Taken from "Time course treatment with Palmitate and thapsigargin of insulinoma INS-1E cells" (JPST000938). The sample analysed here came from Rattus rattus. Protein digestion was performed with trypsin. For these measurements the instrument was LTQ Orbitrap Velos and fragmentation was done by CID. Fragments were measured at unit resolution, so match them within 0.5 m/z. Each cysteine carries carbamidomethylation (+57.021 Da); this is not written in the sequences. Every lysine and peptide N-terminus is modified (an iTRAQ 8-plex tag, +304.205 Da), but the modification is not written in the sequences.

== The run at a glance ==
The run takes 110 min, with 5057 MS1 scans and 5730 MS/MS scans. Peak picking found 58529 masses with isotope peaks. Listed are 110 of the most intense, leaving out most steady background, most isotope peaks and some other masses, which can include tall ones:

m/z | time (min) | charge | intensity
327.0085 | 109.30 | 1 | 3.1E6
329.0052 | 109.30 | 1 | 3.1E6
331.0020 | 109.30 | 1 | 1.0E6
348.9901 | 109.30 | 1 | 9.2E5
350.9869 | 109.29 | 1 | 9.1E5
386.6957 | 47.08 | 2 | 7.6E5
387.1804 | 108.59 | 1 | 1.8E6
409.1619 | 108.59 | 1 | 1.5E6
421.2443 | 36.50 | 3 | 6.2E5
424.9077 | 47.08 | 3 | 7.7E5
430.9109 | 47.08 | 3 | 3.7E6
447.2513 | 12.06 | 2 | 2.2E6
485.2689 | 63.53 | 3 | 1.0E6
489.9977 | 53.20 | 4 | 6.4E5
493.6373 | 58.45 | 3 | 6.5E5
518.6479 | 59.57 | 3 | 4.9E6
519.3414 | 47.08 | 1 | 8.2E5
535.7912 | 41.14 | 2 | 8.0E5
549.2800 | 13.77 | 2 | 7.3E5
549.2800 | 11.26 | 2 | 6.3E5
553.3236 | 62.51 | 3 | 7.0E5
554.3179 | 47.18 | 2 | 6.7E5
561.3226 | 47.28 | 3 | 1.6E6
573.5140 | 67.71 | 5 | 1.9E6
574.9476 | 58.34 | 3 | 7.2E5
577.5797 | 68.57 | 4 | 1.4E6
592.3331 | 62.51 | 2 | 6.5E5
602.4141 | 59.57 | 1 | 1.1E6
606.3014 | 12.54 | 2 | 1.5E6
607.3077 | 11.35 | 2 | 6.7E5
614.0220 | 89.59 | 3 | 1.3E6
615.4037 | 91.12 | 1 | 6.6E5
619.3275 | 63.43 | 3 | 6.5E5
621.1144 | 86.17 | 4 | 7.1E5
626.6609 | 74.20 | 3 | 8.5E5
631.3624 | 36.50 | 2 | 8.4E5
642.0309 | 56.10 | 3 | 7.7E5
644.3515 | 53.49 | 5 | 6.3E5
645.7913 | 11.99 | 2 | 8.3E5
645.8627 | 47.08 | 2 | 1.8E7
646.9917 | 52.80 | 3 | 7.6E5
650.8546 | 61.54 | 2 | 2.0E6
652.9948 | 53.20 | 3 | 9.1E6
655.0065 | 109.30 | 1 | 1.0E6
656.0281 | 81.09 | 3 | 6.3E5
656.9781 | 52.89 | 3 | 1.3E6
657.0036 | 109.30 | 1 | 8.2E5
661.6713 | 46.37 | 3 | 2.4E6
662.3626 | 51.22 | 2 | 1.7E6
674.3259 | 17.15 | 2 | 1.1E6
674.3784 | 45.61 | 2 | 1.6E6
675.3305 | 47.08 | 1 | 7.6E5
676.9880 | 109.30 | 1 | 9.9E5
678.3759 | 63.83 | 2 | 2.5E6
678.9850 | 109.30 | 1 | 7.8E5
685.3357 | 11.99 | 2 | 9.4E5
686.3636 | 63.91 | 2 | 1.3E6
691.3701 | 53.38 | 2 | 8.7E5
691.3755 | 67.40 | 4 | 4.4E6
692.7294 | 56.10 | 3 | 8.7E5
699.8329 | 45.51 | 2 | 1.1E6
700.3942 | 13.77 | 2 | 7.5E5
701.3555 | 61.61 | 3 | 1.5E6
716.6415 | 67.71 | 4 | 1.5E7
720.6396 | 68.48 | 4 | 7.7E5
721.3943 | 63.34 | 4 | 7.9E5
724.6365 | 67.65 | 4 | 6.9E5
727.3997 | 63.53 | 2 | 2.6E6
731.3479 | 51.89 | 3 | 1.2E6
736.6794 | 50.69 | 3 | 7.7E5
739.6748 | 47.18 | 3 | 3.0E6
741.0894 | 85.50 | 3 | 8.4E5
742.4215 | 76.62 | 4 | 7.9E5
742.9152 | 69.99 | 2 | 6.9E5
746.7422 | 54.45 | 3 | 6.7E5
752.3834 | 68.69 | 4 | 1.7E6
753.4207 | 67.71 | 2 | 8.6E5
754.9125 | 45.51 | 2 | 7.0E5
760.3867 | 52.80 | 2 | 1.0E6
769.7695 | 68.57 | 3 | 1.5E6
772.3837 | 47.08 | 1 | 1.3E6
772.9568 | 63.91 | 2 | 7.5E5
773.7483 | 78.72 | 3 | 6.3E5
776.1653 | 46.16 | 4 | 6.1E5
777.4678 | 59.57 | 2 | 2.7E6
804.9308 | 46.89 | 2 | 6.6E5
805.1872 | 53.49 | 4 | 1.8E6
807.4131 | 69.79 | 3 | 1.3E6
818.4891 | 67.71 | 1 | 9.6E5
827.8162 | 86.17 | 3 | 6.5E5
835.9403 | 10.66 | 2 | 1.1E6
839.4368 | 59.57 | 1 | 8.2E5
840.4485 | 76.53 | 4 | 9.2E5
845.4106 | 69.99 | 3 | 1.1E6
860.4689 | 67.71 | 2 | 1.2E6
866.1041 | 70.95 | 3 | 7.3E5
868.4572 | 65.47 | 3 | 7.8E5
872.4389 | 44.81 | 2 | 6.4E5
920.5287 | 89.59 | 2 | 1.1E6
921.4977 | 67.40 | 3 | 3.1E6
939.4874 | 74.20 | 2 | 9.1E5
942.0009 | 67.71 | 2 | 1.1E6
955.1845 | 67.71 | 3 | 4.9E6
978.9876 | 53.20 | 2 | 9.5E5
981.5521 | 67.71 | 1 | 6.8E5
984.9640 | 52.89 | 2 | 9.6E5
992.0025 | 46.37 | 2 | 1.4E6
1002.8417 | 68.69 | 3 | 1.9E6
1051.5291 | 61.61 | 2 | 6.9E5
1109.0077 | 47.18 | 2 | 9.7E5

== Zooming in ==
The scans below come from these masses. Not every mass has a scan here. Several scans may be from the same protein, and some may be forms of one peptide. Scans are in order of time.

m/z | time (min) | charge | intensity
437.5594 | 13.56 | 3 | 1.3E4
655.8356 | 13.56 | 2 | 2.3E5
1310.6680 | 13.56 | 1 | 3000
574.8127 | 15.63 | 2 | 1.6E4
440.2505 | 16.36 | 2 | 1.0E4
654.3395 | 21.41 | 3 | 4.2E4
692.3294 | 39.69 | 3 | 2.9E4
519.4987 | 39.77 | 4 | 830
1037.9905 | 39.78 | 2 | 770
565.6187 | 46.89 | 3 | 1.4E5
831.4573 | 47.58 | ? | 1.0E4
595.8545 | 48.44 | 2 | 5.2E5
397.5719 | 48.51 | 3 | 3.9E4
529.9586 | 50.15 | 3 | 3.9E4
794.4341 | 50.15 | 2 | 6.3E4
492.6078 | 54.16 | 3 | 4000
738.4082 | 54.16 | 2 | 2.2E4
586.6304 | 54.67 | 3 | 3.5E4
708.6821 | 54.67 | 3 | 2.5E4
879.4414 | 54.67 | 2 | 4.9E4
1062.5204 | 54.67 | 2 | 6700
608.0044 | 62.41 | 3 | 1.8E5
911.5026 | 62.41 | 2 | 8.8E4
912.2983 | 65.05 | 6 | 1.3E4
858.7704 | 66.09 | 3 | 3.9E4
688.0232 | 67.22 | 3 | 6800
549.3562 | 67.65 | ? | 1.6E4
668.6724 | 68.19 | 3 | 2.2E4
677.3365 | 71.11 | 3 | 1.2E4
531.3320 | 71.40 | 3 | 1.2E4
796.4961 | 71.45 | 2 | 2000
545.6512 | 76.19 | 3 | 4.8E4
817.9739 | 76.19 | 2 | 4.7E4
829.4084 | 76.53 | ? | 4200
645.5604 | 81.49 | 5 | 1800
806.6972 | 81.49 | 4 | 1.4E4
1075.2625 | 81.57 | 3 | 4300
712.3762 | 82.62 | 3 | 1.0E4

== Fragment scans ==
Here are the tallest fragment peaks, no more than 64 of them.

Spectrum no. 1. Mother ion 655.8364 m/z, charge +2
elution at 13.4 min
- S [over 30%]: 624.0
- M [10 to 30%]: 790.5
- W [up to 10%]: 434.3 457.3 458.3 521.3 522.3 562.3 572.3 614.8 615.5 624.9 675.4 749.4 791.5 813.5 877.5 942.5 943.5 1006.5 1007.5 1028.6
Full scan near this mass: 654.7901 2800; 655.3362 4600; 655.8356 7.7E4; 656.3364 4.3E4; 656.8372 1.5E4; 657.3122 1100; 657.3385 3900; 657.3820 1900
Explained peaks:
521.3 → y5+
877.5 → y8+
434.3 → b1+
562.3 → b2+
790.5 → b4+
522.3 → y5+ isotope
791.5 → b4+ isotope
Likeliest peptide: EQLDM[Oxidation]AGAR
Probability: 90%
Close rivals: none
From: Dynactin subunit 1 (Dctn1, P28023, Rattus norvegicus)

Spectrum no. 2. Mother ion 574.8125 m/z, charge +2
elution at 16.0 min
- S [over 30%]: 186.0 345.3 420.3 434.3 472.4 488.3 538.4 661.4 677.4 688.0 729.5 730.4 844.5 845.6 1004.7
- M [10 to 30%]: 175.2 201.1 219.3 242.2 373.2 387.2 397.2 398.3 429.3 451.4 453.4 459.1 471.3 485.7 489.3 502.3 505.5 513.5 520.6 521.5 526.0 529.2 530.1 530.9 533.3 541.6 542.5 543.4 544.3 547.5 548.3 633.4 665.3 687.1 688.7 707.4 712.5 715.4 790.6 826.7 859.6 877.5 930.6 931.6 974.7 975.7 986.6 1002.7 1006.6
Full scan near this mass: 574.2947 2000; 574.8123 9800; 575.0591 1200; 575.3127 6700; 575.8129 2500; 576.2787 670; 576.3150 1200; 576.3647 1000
Explained peaks:
175.2 → y1+
472.4 → y4+
729.5 → y6+
420.3 → b1+
548.3 → b2+
677.4 → b3+
790.6 → b4+
877.5 → b5+
974.7 → b6+
730.4 → y6+ isotope
Likeliest peptide: DQELSPR
Probability: 95%
Close rivals: none
From: NADH dehydrogenase [ubiquinone] 1 beta subcomplex subunit 6 (Ndufb6, A6IIR1, Rattus norvegicus)

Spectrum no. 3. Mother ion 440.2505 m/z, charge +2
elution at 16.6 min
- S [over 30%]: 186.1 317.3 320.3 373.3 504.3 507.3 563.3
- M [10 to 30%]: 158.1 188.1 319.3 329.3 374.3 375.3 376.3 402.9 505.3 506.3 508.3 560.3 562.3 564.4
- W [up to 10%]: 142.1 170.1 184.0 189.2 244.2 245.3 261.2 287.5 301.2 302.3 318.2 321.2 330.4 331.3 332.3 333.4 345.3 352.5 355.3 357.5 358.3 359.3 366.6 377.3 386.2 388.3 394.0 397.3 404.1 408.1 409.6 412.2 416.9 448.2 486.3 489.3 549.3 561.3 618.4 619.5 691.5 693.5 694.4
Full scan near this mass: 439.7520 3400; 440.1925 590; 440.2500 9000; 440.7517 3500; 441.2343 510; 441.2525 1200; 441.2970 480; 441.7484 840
Explained peaks: -
Likeliest peptide: unidentified

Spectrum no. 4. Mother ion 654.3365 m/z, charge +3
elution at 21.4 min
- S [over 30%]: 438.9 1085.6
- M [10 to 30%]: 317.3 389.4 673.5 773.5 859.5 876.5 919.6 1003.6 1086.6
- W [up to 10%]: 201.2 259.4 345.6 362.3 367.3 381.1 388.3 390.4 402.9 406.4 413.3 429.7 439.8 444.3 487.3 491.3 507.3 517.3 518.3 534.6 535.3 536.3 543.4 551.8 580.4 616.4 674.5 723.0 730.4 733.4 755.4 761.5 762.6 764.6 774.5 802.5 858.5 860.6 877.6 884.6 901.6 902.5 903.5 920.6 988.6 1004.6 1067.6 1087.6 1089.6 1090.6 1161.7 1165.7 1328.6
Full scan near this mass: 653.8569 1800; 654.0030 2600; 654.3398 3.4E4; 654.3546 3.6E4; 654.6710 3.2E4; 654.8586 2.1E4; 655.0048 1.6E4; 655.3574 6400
Explained peaks:
517.3 → y4+
802.5 → y7+
859.5 → y8+
988.6 → y9+
1085.6 → y10+
317.3 → b3++
761.5 → b5+
876.5 → b6+
438.9 → b6++
551.8 → b8++
773.5 → b13++
762.6 → b5+ isotope
860.6 → y8+ isotope
877.6 → b6+ isotope
1086.6 → y10+ isotope
Likeliest peptide: RGDGADPEGEGVTLQR
Probability: 99%
Close rivals: none
From: Large neutral amino acids transporter small subunit 1 (Slc7a5, Q63016, Rattus norvegicus)

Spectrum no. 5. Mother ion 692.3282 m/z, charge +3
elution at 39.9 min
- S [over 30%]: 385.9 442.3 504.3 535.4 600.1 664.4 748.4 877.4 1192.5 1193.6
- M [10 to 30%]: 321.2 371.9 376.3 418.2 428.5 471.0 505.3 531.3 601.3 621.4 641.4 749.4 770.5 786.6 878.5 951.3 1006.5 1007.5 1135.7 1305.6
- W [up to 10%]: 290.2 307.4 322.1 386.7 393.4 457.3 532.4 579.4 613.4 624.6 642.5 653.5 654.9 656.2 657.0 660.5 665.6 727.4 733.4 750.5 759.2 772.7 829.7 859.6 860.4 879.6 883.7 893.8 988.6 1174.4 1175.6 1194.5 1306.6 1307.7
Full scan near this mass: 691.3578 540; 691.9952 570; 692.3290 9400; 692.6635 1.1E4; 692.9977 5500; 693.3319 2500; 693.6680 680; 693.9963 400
Explained peaks:
290.2 → y2+
418.2 → y3+
531.3 → y4+
748.4 → y6+
877.4 → y7+
1006.5 → y8+
1135.7 → y9+
1192.5 → y10+
1305.6 → y11+
653.5 → y11++
786.6 → y13++
376.3 → b1+
504.3 → b2+
641.4 → b3+
321.2 → b3++
770.5 → b4+
385.9 → b4++
883.7 → b5+
442.3 → b5++
471.0 → b6++
535.4 → b7++
600.1 → b8++
664.4 → b9++
772.7 → b11++
829.7 → b12++
893.8 → b13++
951.3 → b14++
988.6 → y8-H2O+
1175.6 → y10-NH3+
613.4 → a3+
505.3 → b2+ isotope
532.4 → y4+ isotope
642.5 → b3+ isotope
749.4 → y6+ isotope
878.5 → y7+ isotope
1007.5 → y8+ isotope
1193.6 → y10+ isotope
1306.6 → y11+ isotope
Likeliest peptide: AQHEIGEEEGCLQDR
Probability: 99%
Close rivals: none
From: Ankyrin repeat and LEM domain-containing protein 2 (Ankle2, Q7TP65, Rattus norvegicus)

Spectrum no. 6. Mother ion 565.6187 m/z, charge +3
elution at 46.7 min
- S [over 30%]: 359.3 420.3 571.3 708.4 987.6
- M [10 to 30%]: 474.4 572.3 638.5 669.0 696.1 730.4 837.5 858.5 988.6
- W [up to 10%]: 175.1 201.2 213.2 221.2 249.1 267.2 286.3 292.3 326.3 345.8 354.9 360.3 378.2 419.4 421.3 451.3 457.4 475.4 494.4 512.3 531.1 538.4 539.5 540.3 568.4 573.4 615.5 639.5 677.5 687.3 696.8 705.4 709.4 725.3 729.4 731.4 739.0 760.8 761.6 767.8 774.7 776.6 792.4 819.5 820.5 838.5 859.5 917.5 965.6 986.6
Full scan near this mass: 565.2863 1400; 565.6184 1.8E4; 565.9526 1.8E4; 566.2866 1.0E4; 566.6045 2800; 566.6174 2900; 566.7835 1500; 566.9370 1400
Explained peaks:
175.1 → y1+
359.3 → y3+
571.3 → y5+
286.3 → y5++
708.4 → y6+
354.9 → y6++
837.5 → y7+
419.4 → y7++
965.6 → y8+
638.5 → y10++
420.3 → b1+
730.4 → b3+
858.5 → b4+
987.6 → b5+
669.0 → b8++
539.5 → a2+
474.4 → y4+ or y8-H2O++
360.3 → y3+ isotope
421.3 → b1+ isotope
572.3 → y5+ isotope
709.4 → y6+ isotope
731.4 → b3+ isotope
838.5 → y7+ isotope
859.5 → b4+ isotope
988.6 → b5+ isotope
Likeliest peptide: N[Deamidated]FYQEHPDLAR
Probability: 98%
Close rivals: none
From: Probable ATP-dependent RNA helicase DDX5 (Ddx5, A0A8I6G4Y3, Rattus norvegicus)

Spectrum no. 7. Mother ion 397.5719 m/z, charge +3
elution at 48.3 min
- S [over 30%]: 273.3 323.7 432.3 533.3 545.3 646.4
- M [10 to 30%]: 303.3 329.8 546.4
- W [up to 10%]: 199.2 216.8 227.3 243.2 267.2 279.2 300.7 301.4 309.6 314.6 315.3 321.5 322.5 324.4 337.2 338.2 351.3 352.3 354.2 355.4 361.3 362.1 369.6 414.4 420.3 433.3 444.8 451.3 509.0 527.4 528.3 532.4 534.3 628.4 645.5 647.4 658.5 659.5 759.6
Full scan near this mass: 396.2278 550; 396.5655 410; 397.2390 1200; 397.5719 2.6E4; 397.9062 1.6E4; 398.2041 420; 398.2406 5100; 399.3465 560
Explained peaks:
303.3 → y2+
432.3 → y3+
545.3 → y4+
273.3 → y4++
658.5 → y5+
329.8 → y5++
420.3 → b1+
533.3 → b2+
646.4 → b3+
759.6 → b4+
444.8 → b5++
628.4 → b3-H2O+
433.3 → y3+ isotope
534.3 → b2+ isotope
546.4 → y4+ isotope
647.4 → b3+ isotope
659.5 → y5+ isotope
Likeliest peptide: DLIIEQR
Probability: 98%
Close rivals: none
From: Vigilin (Hdlbp, Q9Z1A6, Rattus norvegicus)

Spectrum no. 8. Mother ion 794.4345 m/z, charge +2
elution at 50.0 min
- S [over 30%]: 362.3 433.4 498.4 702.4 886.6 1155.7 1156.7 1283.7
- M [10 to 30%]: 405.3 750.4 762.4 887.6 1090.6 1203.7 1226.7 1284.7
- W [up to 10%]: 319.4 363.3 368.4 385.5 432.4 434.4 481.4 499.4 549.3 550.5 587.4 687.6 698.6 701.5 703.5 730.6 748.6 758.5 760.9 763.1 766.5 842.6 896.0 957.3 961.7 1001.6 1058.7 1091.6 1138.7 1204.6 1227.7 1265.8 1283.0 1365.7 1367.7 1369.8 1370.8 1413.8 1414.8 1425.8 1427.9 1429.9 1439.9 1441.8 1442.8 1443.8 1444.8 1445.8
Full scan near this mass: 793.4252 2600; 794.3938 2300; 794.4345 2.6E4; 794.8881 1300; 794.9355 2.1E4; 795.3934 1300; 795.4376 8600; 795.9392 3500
Explained peaks:
385.5 → y3+
498.4 → y4+
698.6 → y6+
886.6 → y8+
1001.6 → y9+
1058.7 → y10+
1155.7 → y11+
1226.7 → y12+
362.3 → b1+
433.4 → b2+
587.4 → b4+
702.4 → b5+
961.7 → b8+
1090.6 → b9+
1203.7 → b10+
1413.8 → b12+
368.4 → y3-NH3+
481.4 → y4-NH3+
405.3 → a2+
363.3 → b1+ isotope
434.4 → b2+ isotope
499.4 → y4+ isotope
703.5 → b5+ isotope
887.6 → y8+ isotope
1091.6 → b9+ isotope
1156.7 → y11+ isotope
1204.6 → b10+ isotope
1227.7 → y12+ isotope
1414.8 → b12+ isotope
Likeliest peptide: GAPGDTSAELPLR
Probability: 99%
Close rivals: none
From: Alpha-ketoglutarate-dependent dioxygenase alkB homolog 3 (Alkbh3, Q5XIC8, Rattus norvegicus)

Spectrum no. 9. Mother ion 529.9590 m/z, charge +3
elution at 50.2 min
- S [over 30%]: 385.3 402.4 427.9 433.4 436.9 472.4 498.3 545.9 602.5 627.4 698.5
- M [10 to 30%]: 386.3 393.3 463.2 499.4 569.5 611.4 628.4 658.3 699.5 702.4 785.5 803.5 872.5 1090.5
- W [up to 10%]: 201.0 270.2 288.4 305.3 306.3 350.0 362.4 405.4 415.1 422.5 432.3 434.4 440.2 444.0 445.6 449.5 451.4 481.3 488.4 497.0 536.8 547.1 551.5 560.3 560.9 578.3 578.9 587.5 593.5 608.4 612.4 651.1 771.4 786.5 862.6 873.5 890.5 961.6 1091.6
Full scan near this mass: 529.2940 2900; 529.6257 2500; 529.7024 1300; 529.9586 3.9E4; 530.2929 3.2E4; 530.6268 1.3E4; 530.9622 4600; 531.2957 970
The same neutral mass as scan 8, at another charge and at about the same time. The peaks in common include that scan's b2+, b4+, b5+, b8+, b9+, y3+, y4+ and y6+.
Explained peaks:
288.4 → y2+
385.3 → y3+
498.3 → y4+
627.4 → y5+
698.5 → y6+
350.0 → y6++
785.5 → y7+
444.0 → y8++
578.3 → y11++
362.4 → b1+
433.4 → b2+
587.5 → b4+
702.4 → b5+
803.5 → b6+
402.4 → b6++
890.5 → b7+
961.6 → b8+
1090.5 → b9+
545.9 → b9++
602.5 → b10++
651.1 → b11++
270.2 → y2-H2O+
872.5 → b7-H2O+
436.9 → b7-H2O++
472.4 → b8-H2O++
536.8 → b9-H2O++
593.5 → b10-H2O++
405.4 → a2+
393.3 → y7++ or b6-H2O++
569.5 → y11-H2O++ or b4-H2O+
386.3 → y3+ isotope
434.4 → b2+ isotope
499.4 → y4+ isotope
628.4 → y5+ isotope
699.5 → y6+ isotope
786.5 → y7+ isotope
873.5 → b7-H2O+ isotope
1091.6 → b9+ isotope
Likeliest peptide: GAPGDTSAELPLR
Probability: 99%
Close rivals: none
From: Alpha-ketoglutarate-dependent dioxygenase alkB homolog 3 (Alkbh3, Q5XIC8, Rattus norvegicus)

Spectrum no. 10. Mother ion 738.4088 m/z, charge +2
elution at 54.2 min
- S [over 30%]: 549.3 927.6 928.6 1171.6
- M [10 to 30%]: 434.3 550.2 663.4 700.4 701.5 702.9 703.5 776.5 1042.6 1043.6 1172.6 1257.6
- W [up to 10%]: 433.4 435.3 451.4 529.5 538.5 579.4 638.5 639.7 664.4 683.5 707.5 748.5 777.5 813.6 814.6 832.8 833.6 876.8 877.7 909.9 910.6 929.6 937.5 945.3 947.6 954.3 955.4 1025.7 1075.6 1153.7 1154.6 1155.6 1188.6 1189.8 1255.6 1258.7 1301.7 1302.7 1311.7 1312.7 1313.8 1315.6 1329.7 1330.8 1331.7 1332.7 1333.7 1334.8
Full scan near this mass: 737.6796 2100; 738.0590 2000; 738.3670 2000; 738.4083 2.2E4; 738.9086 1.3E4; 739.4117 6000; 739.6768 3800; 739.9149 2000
Explained peaks:
529.5 → y4+
700.4 → y6+
813.6 → y7+
927.6 → y8+
1042.6 → y9+
434.3 → b1+
549.3 → b2+
663.4 → b3+
776.5 → b4+
833.6 → b5+
947.6 → b6+
1075.6 → b7+
1188.6 → b8+
1301.7 → b9+
910.6 → y8-NH3+
1025.7 → y9-NH3+
1171.6 → b8-NH3+
748.5 → a4+
435.3 → b1+ isotope
550.2 → b2+ isotope
664.4 → b3+ isotope
701.5 → y6+ isotope
777.5 → b4+ isotope
814.6 → y7+ isotope
928.6 → y8+ isotope
1043.6 → y9+ isotope
1172.6 → b8-NH3+ isotope
1189.8 → b8+ isotope
1302.7 → b9+ isotope
Likeliest peptide: EDNIGNQLLR
Probability: 99%
Close rivals: none
From: NF-kappa-B-repressing factor (Nkrf, A0A0U1RRZ3, Rattus norvegicus)

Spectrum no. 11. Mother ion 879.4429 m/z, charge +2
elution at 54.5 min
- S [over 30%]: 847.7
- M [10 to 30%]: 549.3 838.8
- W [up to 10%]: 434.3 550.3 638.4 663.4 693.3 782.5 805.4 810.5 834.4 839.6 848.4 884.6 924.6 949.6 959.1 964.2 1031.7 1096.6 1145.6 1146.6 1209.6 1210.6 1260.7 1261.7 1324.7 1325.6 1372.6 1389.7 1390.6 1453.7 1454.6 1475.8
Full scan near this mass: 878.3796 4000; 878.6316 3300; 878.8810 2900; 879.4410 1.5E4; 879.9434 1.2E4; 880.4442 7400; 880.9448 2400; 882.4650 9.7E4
Explained peaks:
1209.6 → y10+
434.3 → b1+
549.3 → b2+
1453.7 → b10-NH3+
550.3 → b2+ isotope
1210.6 → y10+ isotope
1454.6 → b10-NH3+ isotope
Likeliest peptide: EDNFNTAM[Oxidation]QVLR
Probability: 90%
Close rivals: none
From: Exosome RNA helicase MTR4 (Mtrex, A0A8I5ZXU0, Rattus norvegicus)

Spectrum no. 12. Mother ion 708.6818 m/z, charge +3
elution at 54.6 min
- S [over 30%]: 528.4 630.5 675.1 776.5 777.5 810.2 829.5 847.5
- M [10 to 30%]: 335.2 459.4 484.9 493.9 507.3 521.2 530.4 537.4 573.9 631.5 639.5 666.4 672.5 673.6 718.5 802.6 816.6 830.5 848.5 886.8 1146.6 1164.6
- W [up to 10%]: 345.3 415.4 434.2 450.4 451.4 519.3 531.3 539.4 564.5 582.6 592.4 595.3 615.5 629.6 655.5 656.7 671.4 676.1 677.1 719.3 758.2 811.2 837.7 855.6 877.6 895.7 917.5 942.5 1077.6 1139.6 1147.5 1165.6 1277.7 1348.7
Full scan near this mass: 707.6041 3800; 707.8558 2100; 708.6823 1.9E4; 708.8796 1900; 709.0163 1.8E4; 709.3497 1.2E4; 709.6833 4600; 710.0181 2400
Explained peaks:
335.2 → y2+
434.2 → y3+
521.2 → y4+
592.4 → y5+
345.3 → y6++
776.5 → y7+
847.5 → y8+
816.6 → b5+
917.5 → b6+
459.4 → b6++
1077.6 → b7+
1164.6 → b8+
1277.7 → b9+
639.5 → b9++
1348.7 → b10+
675.1 → b10++
718.5 → b11++
802.6 → b13++
895.7 → b15++
671.4 → y6-H2O+
415.4 → y8-H2O++
942.5 → y9-H2O+
595.3 → y11-H2O++
1146.6 → b8-H2O+
573.9 → b8-H2O++
758.2 → b12-H2O++
630.5 → b3+ or b9-H2O++
777.5 → y7+ isotope
848.5 → y8+ isotope
1147.5 → b8-H2O+ isotope
1165.6 → b8+ isotope
Likeliest peptide: PEVADTCSLASPASVCR
Probability: 99%
Close rivals: none
From: Leukotriene A-4 hydrolase (Lta4h, P30349, Rattus norvegicus)

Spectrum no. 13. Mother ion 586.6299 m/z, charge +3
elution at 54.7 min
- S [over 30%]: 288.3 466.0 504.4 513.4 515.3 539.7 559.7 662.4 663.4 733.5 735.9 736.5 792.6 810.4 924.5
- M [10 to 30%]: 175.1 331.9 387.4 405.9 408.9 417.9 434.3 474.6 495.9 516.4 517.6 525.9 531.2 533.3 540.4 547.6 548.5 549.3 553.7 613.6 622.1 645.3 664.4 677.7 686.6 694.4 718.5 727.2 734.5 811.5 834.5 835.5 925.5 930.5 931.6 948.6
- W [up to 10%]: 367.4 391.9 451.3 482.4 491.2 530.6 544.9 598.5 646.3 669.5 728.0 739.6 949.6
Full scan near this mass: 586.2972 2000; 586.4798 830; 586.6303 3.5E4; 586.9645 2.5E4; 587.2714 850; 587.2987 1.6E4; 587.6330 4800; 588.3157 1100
Explained peaks:
175.1 → y1+
288.3 → y2+
387.4 → y3+
515.3 → y4+
662.4 → y5+
331.9 → y5++
733.5 → y6+
367.4 → y6++
834.5 → y7+
417.9 → y7++
948.6 → y8+
548.5 → y9++
434.3 → b1+
663.4 → b3+
810.4 → b4+
924.5 → b5+
513.4 → b6++
686.6 → b9++
735.9 → b10++
792.6 → b11++
504.4 → b6-H2O++
613.6 → b8-H2O++
645.3 → b3-H2O+ or y5-NH3+
516.4 → y4+ isotope
664.4 → b3+ isotope
734.5 → y6+ isotope
811.5 → b4+ isotope
835.5 → y7+ isotope
925.5 → b5+ isotope
949.6 → y8+ isotope
Likeliest peptide: EDNFNTAM[Oxidation]QVLR
Probability: 99%
Close rivals: none
From: Exosome RNA helicase MTR4 (Mtrex, A0A8I5ZXU0, Rattus norvegicus)

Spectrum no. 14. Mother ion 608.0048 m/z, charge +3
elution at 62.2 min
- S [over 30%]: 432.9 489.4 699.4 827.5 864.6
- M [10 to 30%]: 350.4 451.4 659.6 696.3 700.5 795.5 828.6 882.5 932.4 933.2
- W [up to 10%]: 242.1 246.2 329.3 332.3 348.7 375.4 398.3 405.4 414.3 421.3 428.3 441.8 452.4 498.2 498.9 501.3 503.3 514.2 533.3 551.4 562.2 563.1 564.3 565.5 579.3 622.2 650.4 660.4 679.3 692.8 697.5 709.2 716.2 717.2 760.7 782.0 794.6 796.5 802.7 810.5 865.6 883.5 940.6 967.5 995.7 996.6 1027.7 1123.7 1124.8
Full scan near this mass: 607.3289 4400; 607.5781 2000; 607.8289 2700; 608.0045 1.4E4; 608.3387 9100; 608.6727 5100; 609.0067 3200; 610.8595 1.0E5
Explained peaks:
246.2 → y2+
375.4 → y3+
503.3 → y4+
699.4 → y6+
350.4 → y6++
827.5 → y7+
414.3 → y7++
940.6 → y8+
1027.7 → y9+
533.3 → b2+
696.3 → b3+
795.5 → b4+
882.5 → b5+
995.7 → b6+
1123.7 → b7+
864.6 → b5-H2O+
489.4 → b6-H2O++
697.5 → b3+ isotope
700.5 → y6+ isotope
796.5 → b4+ isotope
828.6 → y7+ isotope
865.6 → b5-H2O+ isotope
883.5 → b5+ isotope
996.6 → b6+ isotope
1124.8 → b7+ isotope
Likeliest peptide: DLYVSIQPVQEAR
Probability: 99%
Close rivals: none
From: RNA 3'-terminal phosphate cyclase (Rtca, A0A8I6AF49, Rattus norvegicus)

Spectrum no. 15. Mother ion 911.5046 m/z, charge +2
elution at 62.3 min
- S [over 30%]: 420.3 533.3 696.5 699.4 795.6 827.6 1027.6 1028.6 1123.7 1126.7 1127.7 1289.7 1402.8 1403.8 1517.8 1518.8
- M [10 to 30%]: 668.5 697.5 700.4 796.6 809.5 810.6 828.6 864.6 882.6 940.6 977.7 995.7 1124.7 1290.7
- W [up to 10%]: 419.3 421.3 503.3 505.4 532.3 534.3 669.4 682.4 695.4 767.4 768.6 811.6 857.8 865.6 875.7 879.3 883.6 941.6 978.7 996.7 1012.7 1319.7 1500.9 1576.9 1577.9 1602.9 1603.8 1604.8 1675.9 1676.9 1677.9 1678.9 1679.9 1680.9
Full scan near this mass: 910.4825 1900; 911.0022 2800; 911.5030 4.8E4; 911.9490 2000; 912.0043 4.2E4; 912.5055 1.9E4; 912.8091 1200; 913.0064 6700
The same neutral mass as scan 14, in a different charge state and at about the same time. The peaks in common include scan 14's b5+, b6+, b7+, y4+, y6+, y7+, y8+ and y9+.
Explained peaks:
503.3 → y4+
699.4 → y6+
827.6 → y7+
940.6 → y8+
1027.6 → y9+
1126.7 → y10+
1289.7 → y11+
1402.8 → y12+
420.3 → b1+
533.3 → b2+
696.5 → b3+
795.6 → b4+
882.6 → b5+
995.7 → b6+
1123.7 → b7+
1319.7 → b9+
1576.9 → b11+
682.4 → y6-NH3+
809.5 → y7-H2O+
810.6 → y7-NH3+
864.6 → b5-H2O+
977.7 → b6-H2O+
505.4 → a2+
668.5 → a3+
767.4 → a4+
421.3 → b1+ isotope
534.3 → b2+ isotope
697.5 → b3+ isotope
700.4 → y6+ isotope
796.6 → b4+ isotope
811.6 → y7-NH3+ isotope
828.6 → y7+ isotope
865.6 → b5-H2O+ isotope
883.6 → b5+ isotope
941.6 → y8+ isotope
978.7 → b6-H2O+ isotope
996.7 → b6+ isotope
1028.6 → y9+ isotope
1124.7 → b7+ isotope
1127.7 → y10+ isotope
1290.7 → y11+ isotope
1403.8 → y12+ isotope
1577.9 → b11+ isotope
Likeliest peptide: DLYVSIQPVQEAR
Probability: 99%
Close rivals: none
From: RNA 3'-terminal phosphate cyclase (Rtca, A0A8I6AF49, Rattus norvegicus)

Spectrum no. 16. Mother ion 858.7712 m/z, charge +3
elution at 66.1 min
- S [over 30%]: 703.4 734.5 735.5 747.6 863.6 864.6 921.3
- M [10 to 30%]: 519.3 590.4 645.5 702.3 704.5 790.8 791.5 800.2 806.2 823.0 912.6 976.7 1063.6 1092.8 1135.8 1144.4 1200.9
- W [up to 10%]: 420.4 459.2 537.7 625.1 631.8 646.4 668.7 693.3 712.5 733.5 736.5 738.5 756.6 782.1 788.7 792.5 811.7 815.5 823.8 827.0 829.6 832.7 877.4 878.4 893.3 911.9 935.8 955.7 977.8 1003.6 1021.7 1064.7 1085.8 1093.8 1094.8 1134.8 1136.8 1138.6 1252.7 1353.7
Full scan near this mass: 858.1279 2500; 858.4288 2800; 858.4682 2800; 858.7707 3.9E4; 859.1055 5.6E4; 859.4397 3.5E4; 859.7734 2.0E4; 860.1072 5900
Explained peaks:
734.5 → y6+
863.6 → y7+
976.7 → y8+
1063.6 → y9+
1134.8 → y10+
893.3 → y17++
420.4 → b1+
519.3 → b2+
590.4 → b3+
703.4 → b4+
877.4 → b6+
1021.7 → b8+
1092.8 → b9+
1252.7 → b10+
1353.7 → b11+
756.6 → b13++
800.2 → b14++
921.3 → b16++
1094.8 → b19++
1144.4 → b20++
1200.9 → b21++
1003.6 → b8-H2O+
747.6 → b13-H2O++
1085.8 → b19-H2O++
704.5 → b4+ isotope
735.5 → y6+ isotope
864.6 → y7+ isotope
878.4 → b6+ isotope
977.8 → y8+ isotope
1064.7 → y9+ isotope
1093.8 → b9+ isotope
Likeliest peptide: DVALSSGSACTSASLEPSYVLR
Probability: 99%
Close rivals: none
From: Cysteine desulfurase (Nfs1, Q99P39, Rattus norvegicus)

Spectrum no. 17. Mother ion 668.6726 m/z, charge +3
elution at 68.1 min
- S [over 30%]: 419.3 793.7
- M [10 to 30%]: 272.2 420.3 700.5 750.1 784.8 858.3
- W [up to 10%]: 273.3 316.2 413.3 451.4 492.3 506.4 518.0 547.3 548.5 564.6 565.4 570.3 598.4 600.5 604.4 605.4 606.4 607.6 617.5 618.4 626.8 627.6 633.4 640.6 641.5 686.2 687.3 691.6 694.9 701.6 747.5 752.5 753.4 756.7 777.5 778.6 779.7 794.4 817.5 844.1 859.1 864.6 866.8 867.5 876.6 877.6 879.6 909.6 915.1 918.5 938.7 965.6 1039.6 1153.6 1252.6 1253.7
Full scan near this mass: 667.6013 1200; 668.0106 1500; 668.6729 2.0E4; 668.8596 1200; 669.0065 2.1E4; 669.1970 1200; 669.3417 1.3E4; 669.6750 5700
Explained peaks:
272.2 → y2+
419.3 → y3+
506.4 → y4+
605.4 → y5+
752.5 → y6+
965.6 → y9+
547.3 → b2+
618.4 → b3+
747.5 → b4+
876.6 → b5+
1039.6 → b6+
1153.6 → b8+
1252.6 → b9+
700.5 → b10++
750.1 → b11++
793.7 → b12++
600.5 → b3-H2O+
784.8 → b12-H2O++
858.3 → b13-H2O++
420.3 → y3+ isotope
606.4 → y5+ isotope
753.4 → y6+ isotope
877.6 → b5+ isotope
1253.7 → b9+ isotope
Likeliest peptide: EIAEEYGGVM[Oxidation]VSFPR
Probability: 99%
Close rivals: none
From: Vigilin (Hdlbp, Q9Z1A6, Rattus norvegicus)

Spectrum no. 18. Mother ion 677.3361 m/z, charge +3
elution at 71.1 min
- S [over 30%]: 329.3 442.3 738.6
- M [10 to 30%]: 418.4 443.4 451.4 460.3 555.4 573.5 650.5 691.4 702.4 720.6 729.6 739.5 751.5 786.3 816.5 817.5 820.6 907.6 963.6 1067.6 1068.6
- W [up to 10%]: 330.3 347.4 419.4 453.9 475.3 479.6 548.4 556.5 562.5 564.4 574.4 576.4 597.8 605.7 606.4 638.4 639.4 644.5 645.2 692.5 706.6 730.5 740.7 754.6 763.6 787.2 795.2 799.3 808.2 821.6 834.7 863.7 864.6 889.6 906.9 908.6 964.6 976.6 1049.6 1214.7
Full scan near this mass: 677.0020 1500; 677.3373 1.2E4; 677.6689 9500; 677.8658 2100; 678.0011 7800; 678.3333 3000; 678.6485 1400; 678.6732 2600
Explained peaks: -
Likeliest peptide: unknown

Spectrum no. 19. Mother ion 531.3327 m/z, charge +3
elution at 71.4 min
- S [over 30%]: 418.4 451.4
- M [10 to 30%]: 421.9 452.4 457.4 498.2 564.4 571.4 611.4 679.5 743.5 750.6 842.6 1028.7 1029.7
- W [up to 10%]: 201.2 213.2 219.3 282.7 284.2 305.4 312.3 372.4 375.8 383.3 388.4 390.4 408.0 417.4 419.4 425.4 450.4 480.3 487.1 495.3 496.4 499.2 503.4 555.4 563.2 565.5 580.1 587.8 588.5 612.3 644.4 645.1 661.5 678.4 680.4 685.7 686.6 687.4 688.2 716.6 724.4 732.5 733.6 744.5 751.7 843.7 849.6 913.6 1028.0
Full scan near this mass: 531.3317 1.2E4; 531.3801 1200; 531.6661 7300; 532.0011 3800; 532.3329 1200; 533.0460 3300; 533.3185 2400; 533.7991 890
Explained peaks:
451.4 → y1+
564.4 → y2+
679.5 → y3+
750.6 → y4+
375.8 → y4++
587.8 → y8++
418.4 → b1+
743.5 → b4+
842.6 → b5+
421.9 → b5++
913.6 → b6+
457.4 → b6++
1028.7 → b7+
571.4 → b8++
661.5 → y3-H2O+
390.4 → a1+
503.4 → a2+
419.4 → b1+ isotope
452.4 → y1+ isotope
565.5 → y2+ isotope
680.4 → y3+ isotope
744.5 → b4+ isotope
751.7 → y4+ isotope
843.7 → b5+ isotope
1029.7 → b7+ isotope
Likeliest peptide: IIPDVADLK
Probability: 99%
Close rivals: none
From: EFR3 homolog A (Efr3a, A0ABK0LXL3, Rattus norvegicus)

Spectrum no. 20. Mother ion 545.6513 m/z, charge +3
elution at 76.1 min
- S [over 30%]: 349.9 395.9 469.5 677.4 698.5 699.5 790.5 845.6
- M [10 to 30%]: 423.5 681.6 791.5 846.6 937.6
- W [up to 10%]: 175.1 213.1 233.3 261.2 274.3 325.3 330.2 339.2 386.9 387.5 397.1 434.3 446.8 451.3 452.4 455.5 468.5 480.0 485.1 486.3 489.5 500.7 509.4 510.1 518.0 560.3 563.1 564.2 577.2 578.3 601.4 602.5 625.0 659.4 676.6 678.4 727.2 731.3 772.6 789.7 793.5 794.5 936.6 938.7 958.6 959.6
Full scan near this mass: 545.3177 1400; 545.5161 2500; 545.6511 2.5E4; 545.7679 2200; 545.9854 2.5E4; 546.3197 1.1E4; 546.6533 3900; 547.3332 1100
Explained peaks:
274.3 → y2+
486.3 → y4+
698.5 → y6+
349.9 → y6++
845.6 → y7+
423.5 → y7++
958.6 → y8+
480.0 → y8++
578.3 → b3+
677.4 → b4+
790.5 → b5+
395.9 → b5++
937.6 → b6+
469.5 → b6++
518.0 → b7++
625.0 → b9++
681.6 → b10++
560.3 → b3-H2O+
659.4 → b4-H2O+
678.4 → b4+ isotope
699.5 → y6+ isotope
791.5 → b5+ isotope
846.6 → y7+ isotope
938.7 → b6+ isotope
959.6 → y8+ isotope
Likeliest peptide: EGSVLFPDVLVR
Probability: 99%
Close rivals: none
From: Dynein, axonemal, assembly factor 5 (Dnaaf5, A0ABK0LDA6, Rattus norvegicus)

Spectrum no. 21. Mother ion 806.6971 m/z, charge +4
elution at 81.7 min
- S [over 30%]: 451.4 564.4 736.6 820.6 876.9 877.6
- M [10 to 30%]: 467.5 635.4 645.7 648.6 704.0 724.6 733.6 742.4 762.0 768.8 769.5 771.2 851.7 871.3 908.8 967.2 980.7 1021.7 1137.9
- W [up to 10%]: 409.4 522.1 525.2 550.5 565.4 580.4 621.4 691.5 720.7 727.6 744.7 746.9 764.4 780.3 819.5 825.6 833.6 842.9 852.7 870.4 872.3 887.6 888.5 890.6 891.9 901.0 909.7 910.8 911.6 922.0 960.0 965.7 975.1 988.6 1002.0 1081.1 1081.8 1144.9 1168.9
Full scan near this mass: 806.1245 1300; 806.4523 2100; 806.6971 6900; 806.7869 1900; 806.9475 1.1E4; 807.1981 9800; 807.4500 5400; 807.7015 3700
Explained peaks:
451.4 → y1+
564.4 → y2+
635.4 → y3+
851.7 → y5+
736.6 → y11++
842.9 → y13++
871.3 → y14++
980.7 → b5+
648.6 → b8++
742.4 → b10++
771.2 → b11++
820.6 → b12++
876.9 → b13++
1081.1 → b17++
1137.9 → b18++
833.6 → b4+ or y5-H2O+
565.4 → y2+ isotope
852.7 → y5+ isotope
Likeliest peptide: DHYIFSVESTGVLPPDVLVSEAIK
Probability: 99%
Close rivals: none
From: DNA-directed RNA polymerases I and III subunit RPAC1 (Polr1c, A6JIS7, Rattus norvegicus)

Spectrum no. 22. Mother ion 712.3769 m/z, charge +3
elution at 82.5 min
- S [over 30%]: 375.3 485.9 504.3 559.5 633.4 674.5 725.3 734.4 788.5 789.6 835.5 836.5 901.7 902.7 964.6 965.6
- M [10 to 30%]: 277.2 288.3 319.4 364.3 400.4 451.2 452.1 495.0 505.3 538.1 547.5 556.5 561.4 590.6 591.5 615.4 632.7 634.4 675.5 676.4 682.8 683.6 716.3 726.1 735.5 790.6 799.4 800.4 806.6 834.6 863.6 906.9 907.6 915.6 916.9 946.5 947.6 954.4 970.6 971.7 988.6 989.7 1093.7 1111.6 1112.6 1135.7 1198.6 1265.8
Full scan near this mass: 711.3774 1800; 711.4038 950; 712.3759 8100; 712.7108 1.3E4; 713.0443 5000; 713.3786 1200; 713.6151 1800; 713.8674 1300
Explained peaks:
559.5 → y4+
788.5 → y6+
547.5 → b2+
901.7 → b5+
Likeliest peptide: ELQLITEESNDLRDR
Probability: 70%
Close rivals: none
From: Disks large homolog 5 N-terminal domain-containing protein (A0ABK0M5A1, Rattus norvegicus), if the peptide is right

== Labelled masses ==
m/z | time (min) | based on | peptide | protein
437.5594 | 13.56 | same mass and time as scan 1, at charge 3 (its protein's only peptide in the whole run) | EQLDM[Oxidation]AGAR | Dctn1 (rests on one peptide)
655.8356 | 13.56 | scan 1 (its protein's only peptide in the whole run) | EQLDM[Oxidation]AGAR | Dctn1 (rests on one peptide)
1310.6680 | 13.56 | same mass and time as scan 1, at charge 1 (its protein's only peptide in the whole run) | EQLDM[Oxidation]AGAR | Dctn1 (rests on one peptide)
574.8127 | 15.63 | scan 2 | DQELSPR | Ndufb6
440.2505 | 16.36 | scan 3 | unlabelled | -
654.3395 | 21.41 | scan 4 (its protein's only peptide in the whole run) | RGDGADPEGEGVTLQR | Slc7a5 (rests on one peptide)
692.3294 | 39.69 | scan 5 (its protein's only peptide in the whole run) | AQHEIGEEEGCLQDR | Ankle2 (rests on one peptide)
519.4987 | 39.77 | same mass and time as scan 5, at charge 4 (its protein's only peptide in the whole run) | AQHEIGEEEGCLQDR | Ankle2 (rests on one peptide)
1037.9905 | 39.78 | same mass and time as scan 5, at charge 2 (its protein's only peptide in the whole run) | AQHEIGEEEGCLQDR | Ankle2 (rests on one peptide)
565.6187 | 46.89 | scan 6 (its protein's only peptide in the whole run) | N[Deamidated]FYQEHPDLAR | Ddx5 (rests on one peptide)
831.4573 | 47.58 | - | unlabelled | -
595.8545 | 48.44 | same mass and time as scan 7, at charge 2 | DLIIEQR | Hdlbp
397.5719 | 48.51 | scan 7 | DLIIEQR | Hdlbp
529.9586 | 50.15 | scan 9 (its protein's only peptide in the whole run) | GAPGDTSAELPLR | Alkbh3 (rests on one peptide)
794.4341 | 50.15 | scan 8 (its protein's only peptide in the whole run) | GAPGDTSAELPLR | Alkbh3 (rests on one peptide)
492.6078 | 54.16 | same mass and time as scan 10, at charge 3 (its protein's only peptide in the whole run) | EDNIGNQLLR | Nkrf (rests on one peptide)
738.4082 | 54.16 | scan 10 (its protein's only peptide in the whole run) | EDNIGNQLLR | Nkrf (rests on one peptide)
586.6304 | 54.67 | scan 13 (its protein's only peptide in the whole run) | EDNFNTAM[Oxidation]QVLR | Mtrex (rests on one peptide)
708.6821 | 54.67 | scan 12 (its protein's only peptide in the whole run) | PEVADTCSLASPASVCR | Lta4h (rests on one peptide)
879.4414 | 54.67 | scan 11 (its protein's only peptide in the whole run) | EDNFNTAM[Oxidation]QVLR | Mtrex (rests on one peptide)
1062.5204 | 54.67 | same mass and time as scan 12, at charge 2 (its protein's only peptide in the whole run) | PEVADTCSLASPASVCR | Lta4h (rests on one peptide)
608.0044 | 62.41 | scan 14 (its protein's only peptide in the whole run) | DLYVSIQPVQEAR | Rtca (rests on one peptide)
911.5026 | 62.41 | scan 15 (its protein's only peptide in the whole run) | DLYVSIQPVQEAR | Rtca (rests on one peptide)
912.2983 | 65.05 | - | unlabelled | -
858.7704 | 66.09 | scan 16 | DVALSSGSACTSASLEPSYVLR | Nfs1
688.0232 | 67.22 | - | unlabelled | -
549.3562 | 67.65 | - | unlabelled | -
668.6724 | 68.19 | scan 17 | EIAEEYGGVM[Oxidation]VSFPR | Hdlbp
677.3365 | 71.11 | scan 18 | unlabelled | -
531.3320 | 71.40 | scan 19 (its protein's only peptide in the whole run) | IIPDVADLK | Efr3a (rests on one peptide)
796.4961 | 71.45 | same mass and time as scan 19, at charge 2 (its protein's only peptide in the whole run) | IIPDVADLK | Efr3a (rests on one peptide)
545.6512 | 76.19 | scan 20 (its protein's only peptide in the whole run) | EGSVLFPDVLVR | Dnaaf5 (rests on one peptide)
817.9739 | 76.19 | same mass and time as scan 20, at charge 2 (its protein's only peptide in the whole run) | EGSVLFPDVLVR | Dnaaf5 (rests on one peptide)
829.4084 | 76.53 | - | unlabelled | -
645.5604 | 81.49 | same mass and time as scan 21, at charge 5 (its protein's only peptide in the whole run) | DHYIFSVESTGVLPPDVLVSEAIK | Polr1c (rests on one peptide)
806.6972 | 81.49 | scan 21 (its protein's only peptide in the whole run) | DHYIFSVESTGVLPPDVLVSEAIK | Polr1c (rests on one peptide)
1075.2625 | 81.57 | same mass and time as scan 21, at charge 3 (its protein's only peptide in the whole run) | DHYIFSVESTGVLPPDVLVSEAIK | Polr1c (rests on one peptide)
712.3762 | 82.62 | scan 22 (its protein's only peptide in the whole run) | ELQLITEESNDLRDR (uncertain) | Disks large homolog 5 N-terminal domain-containing protein (A0ABK0M5A1), if the peptide is right (rests on one peptide)

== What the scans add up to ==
- Scans 7 and 17: 2 peptides of Vigilin (Hdlbp, Q9Z1A6, Rattus norvegicus). These scans cover residues 511-517 and 825-839 of its 1268 residues.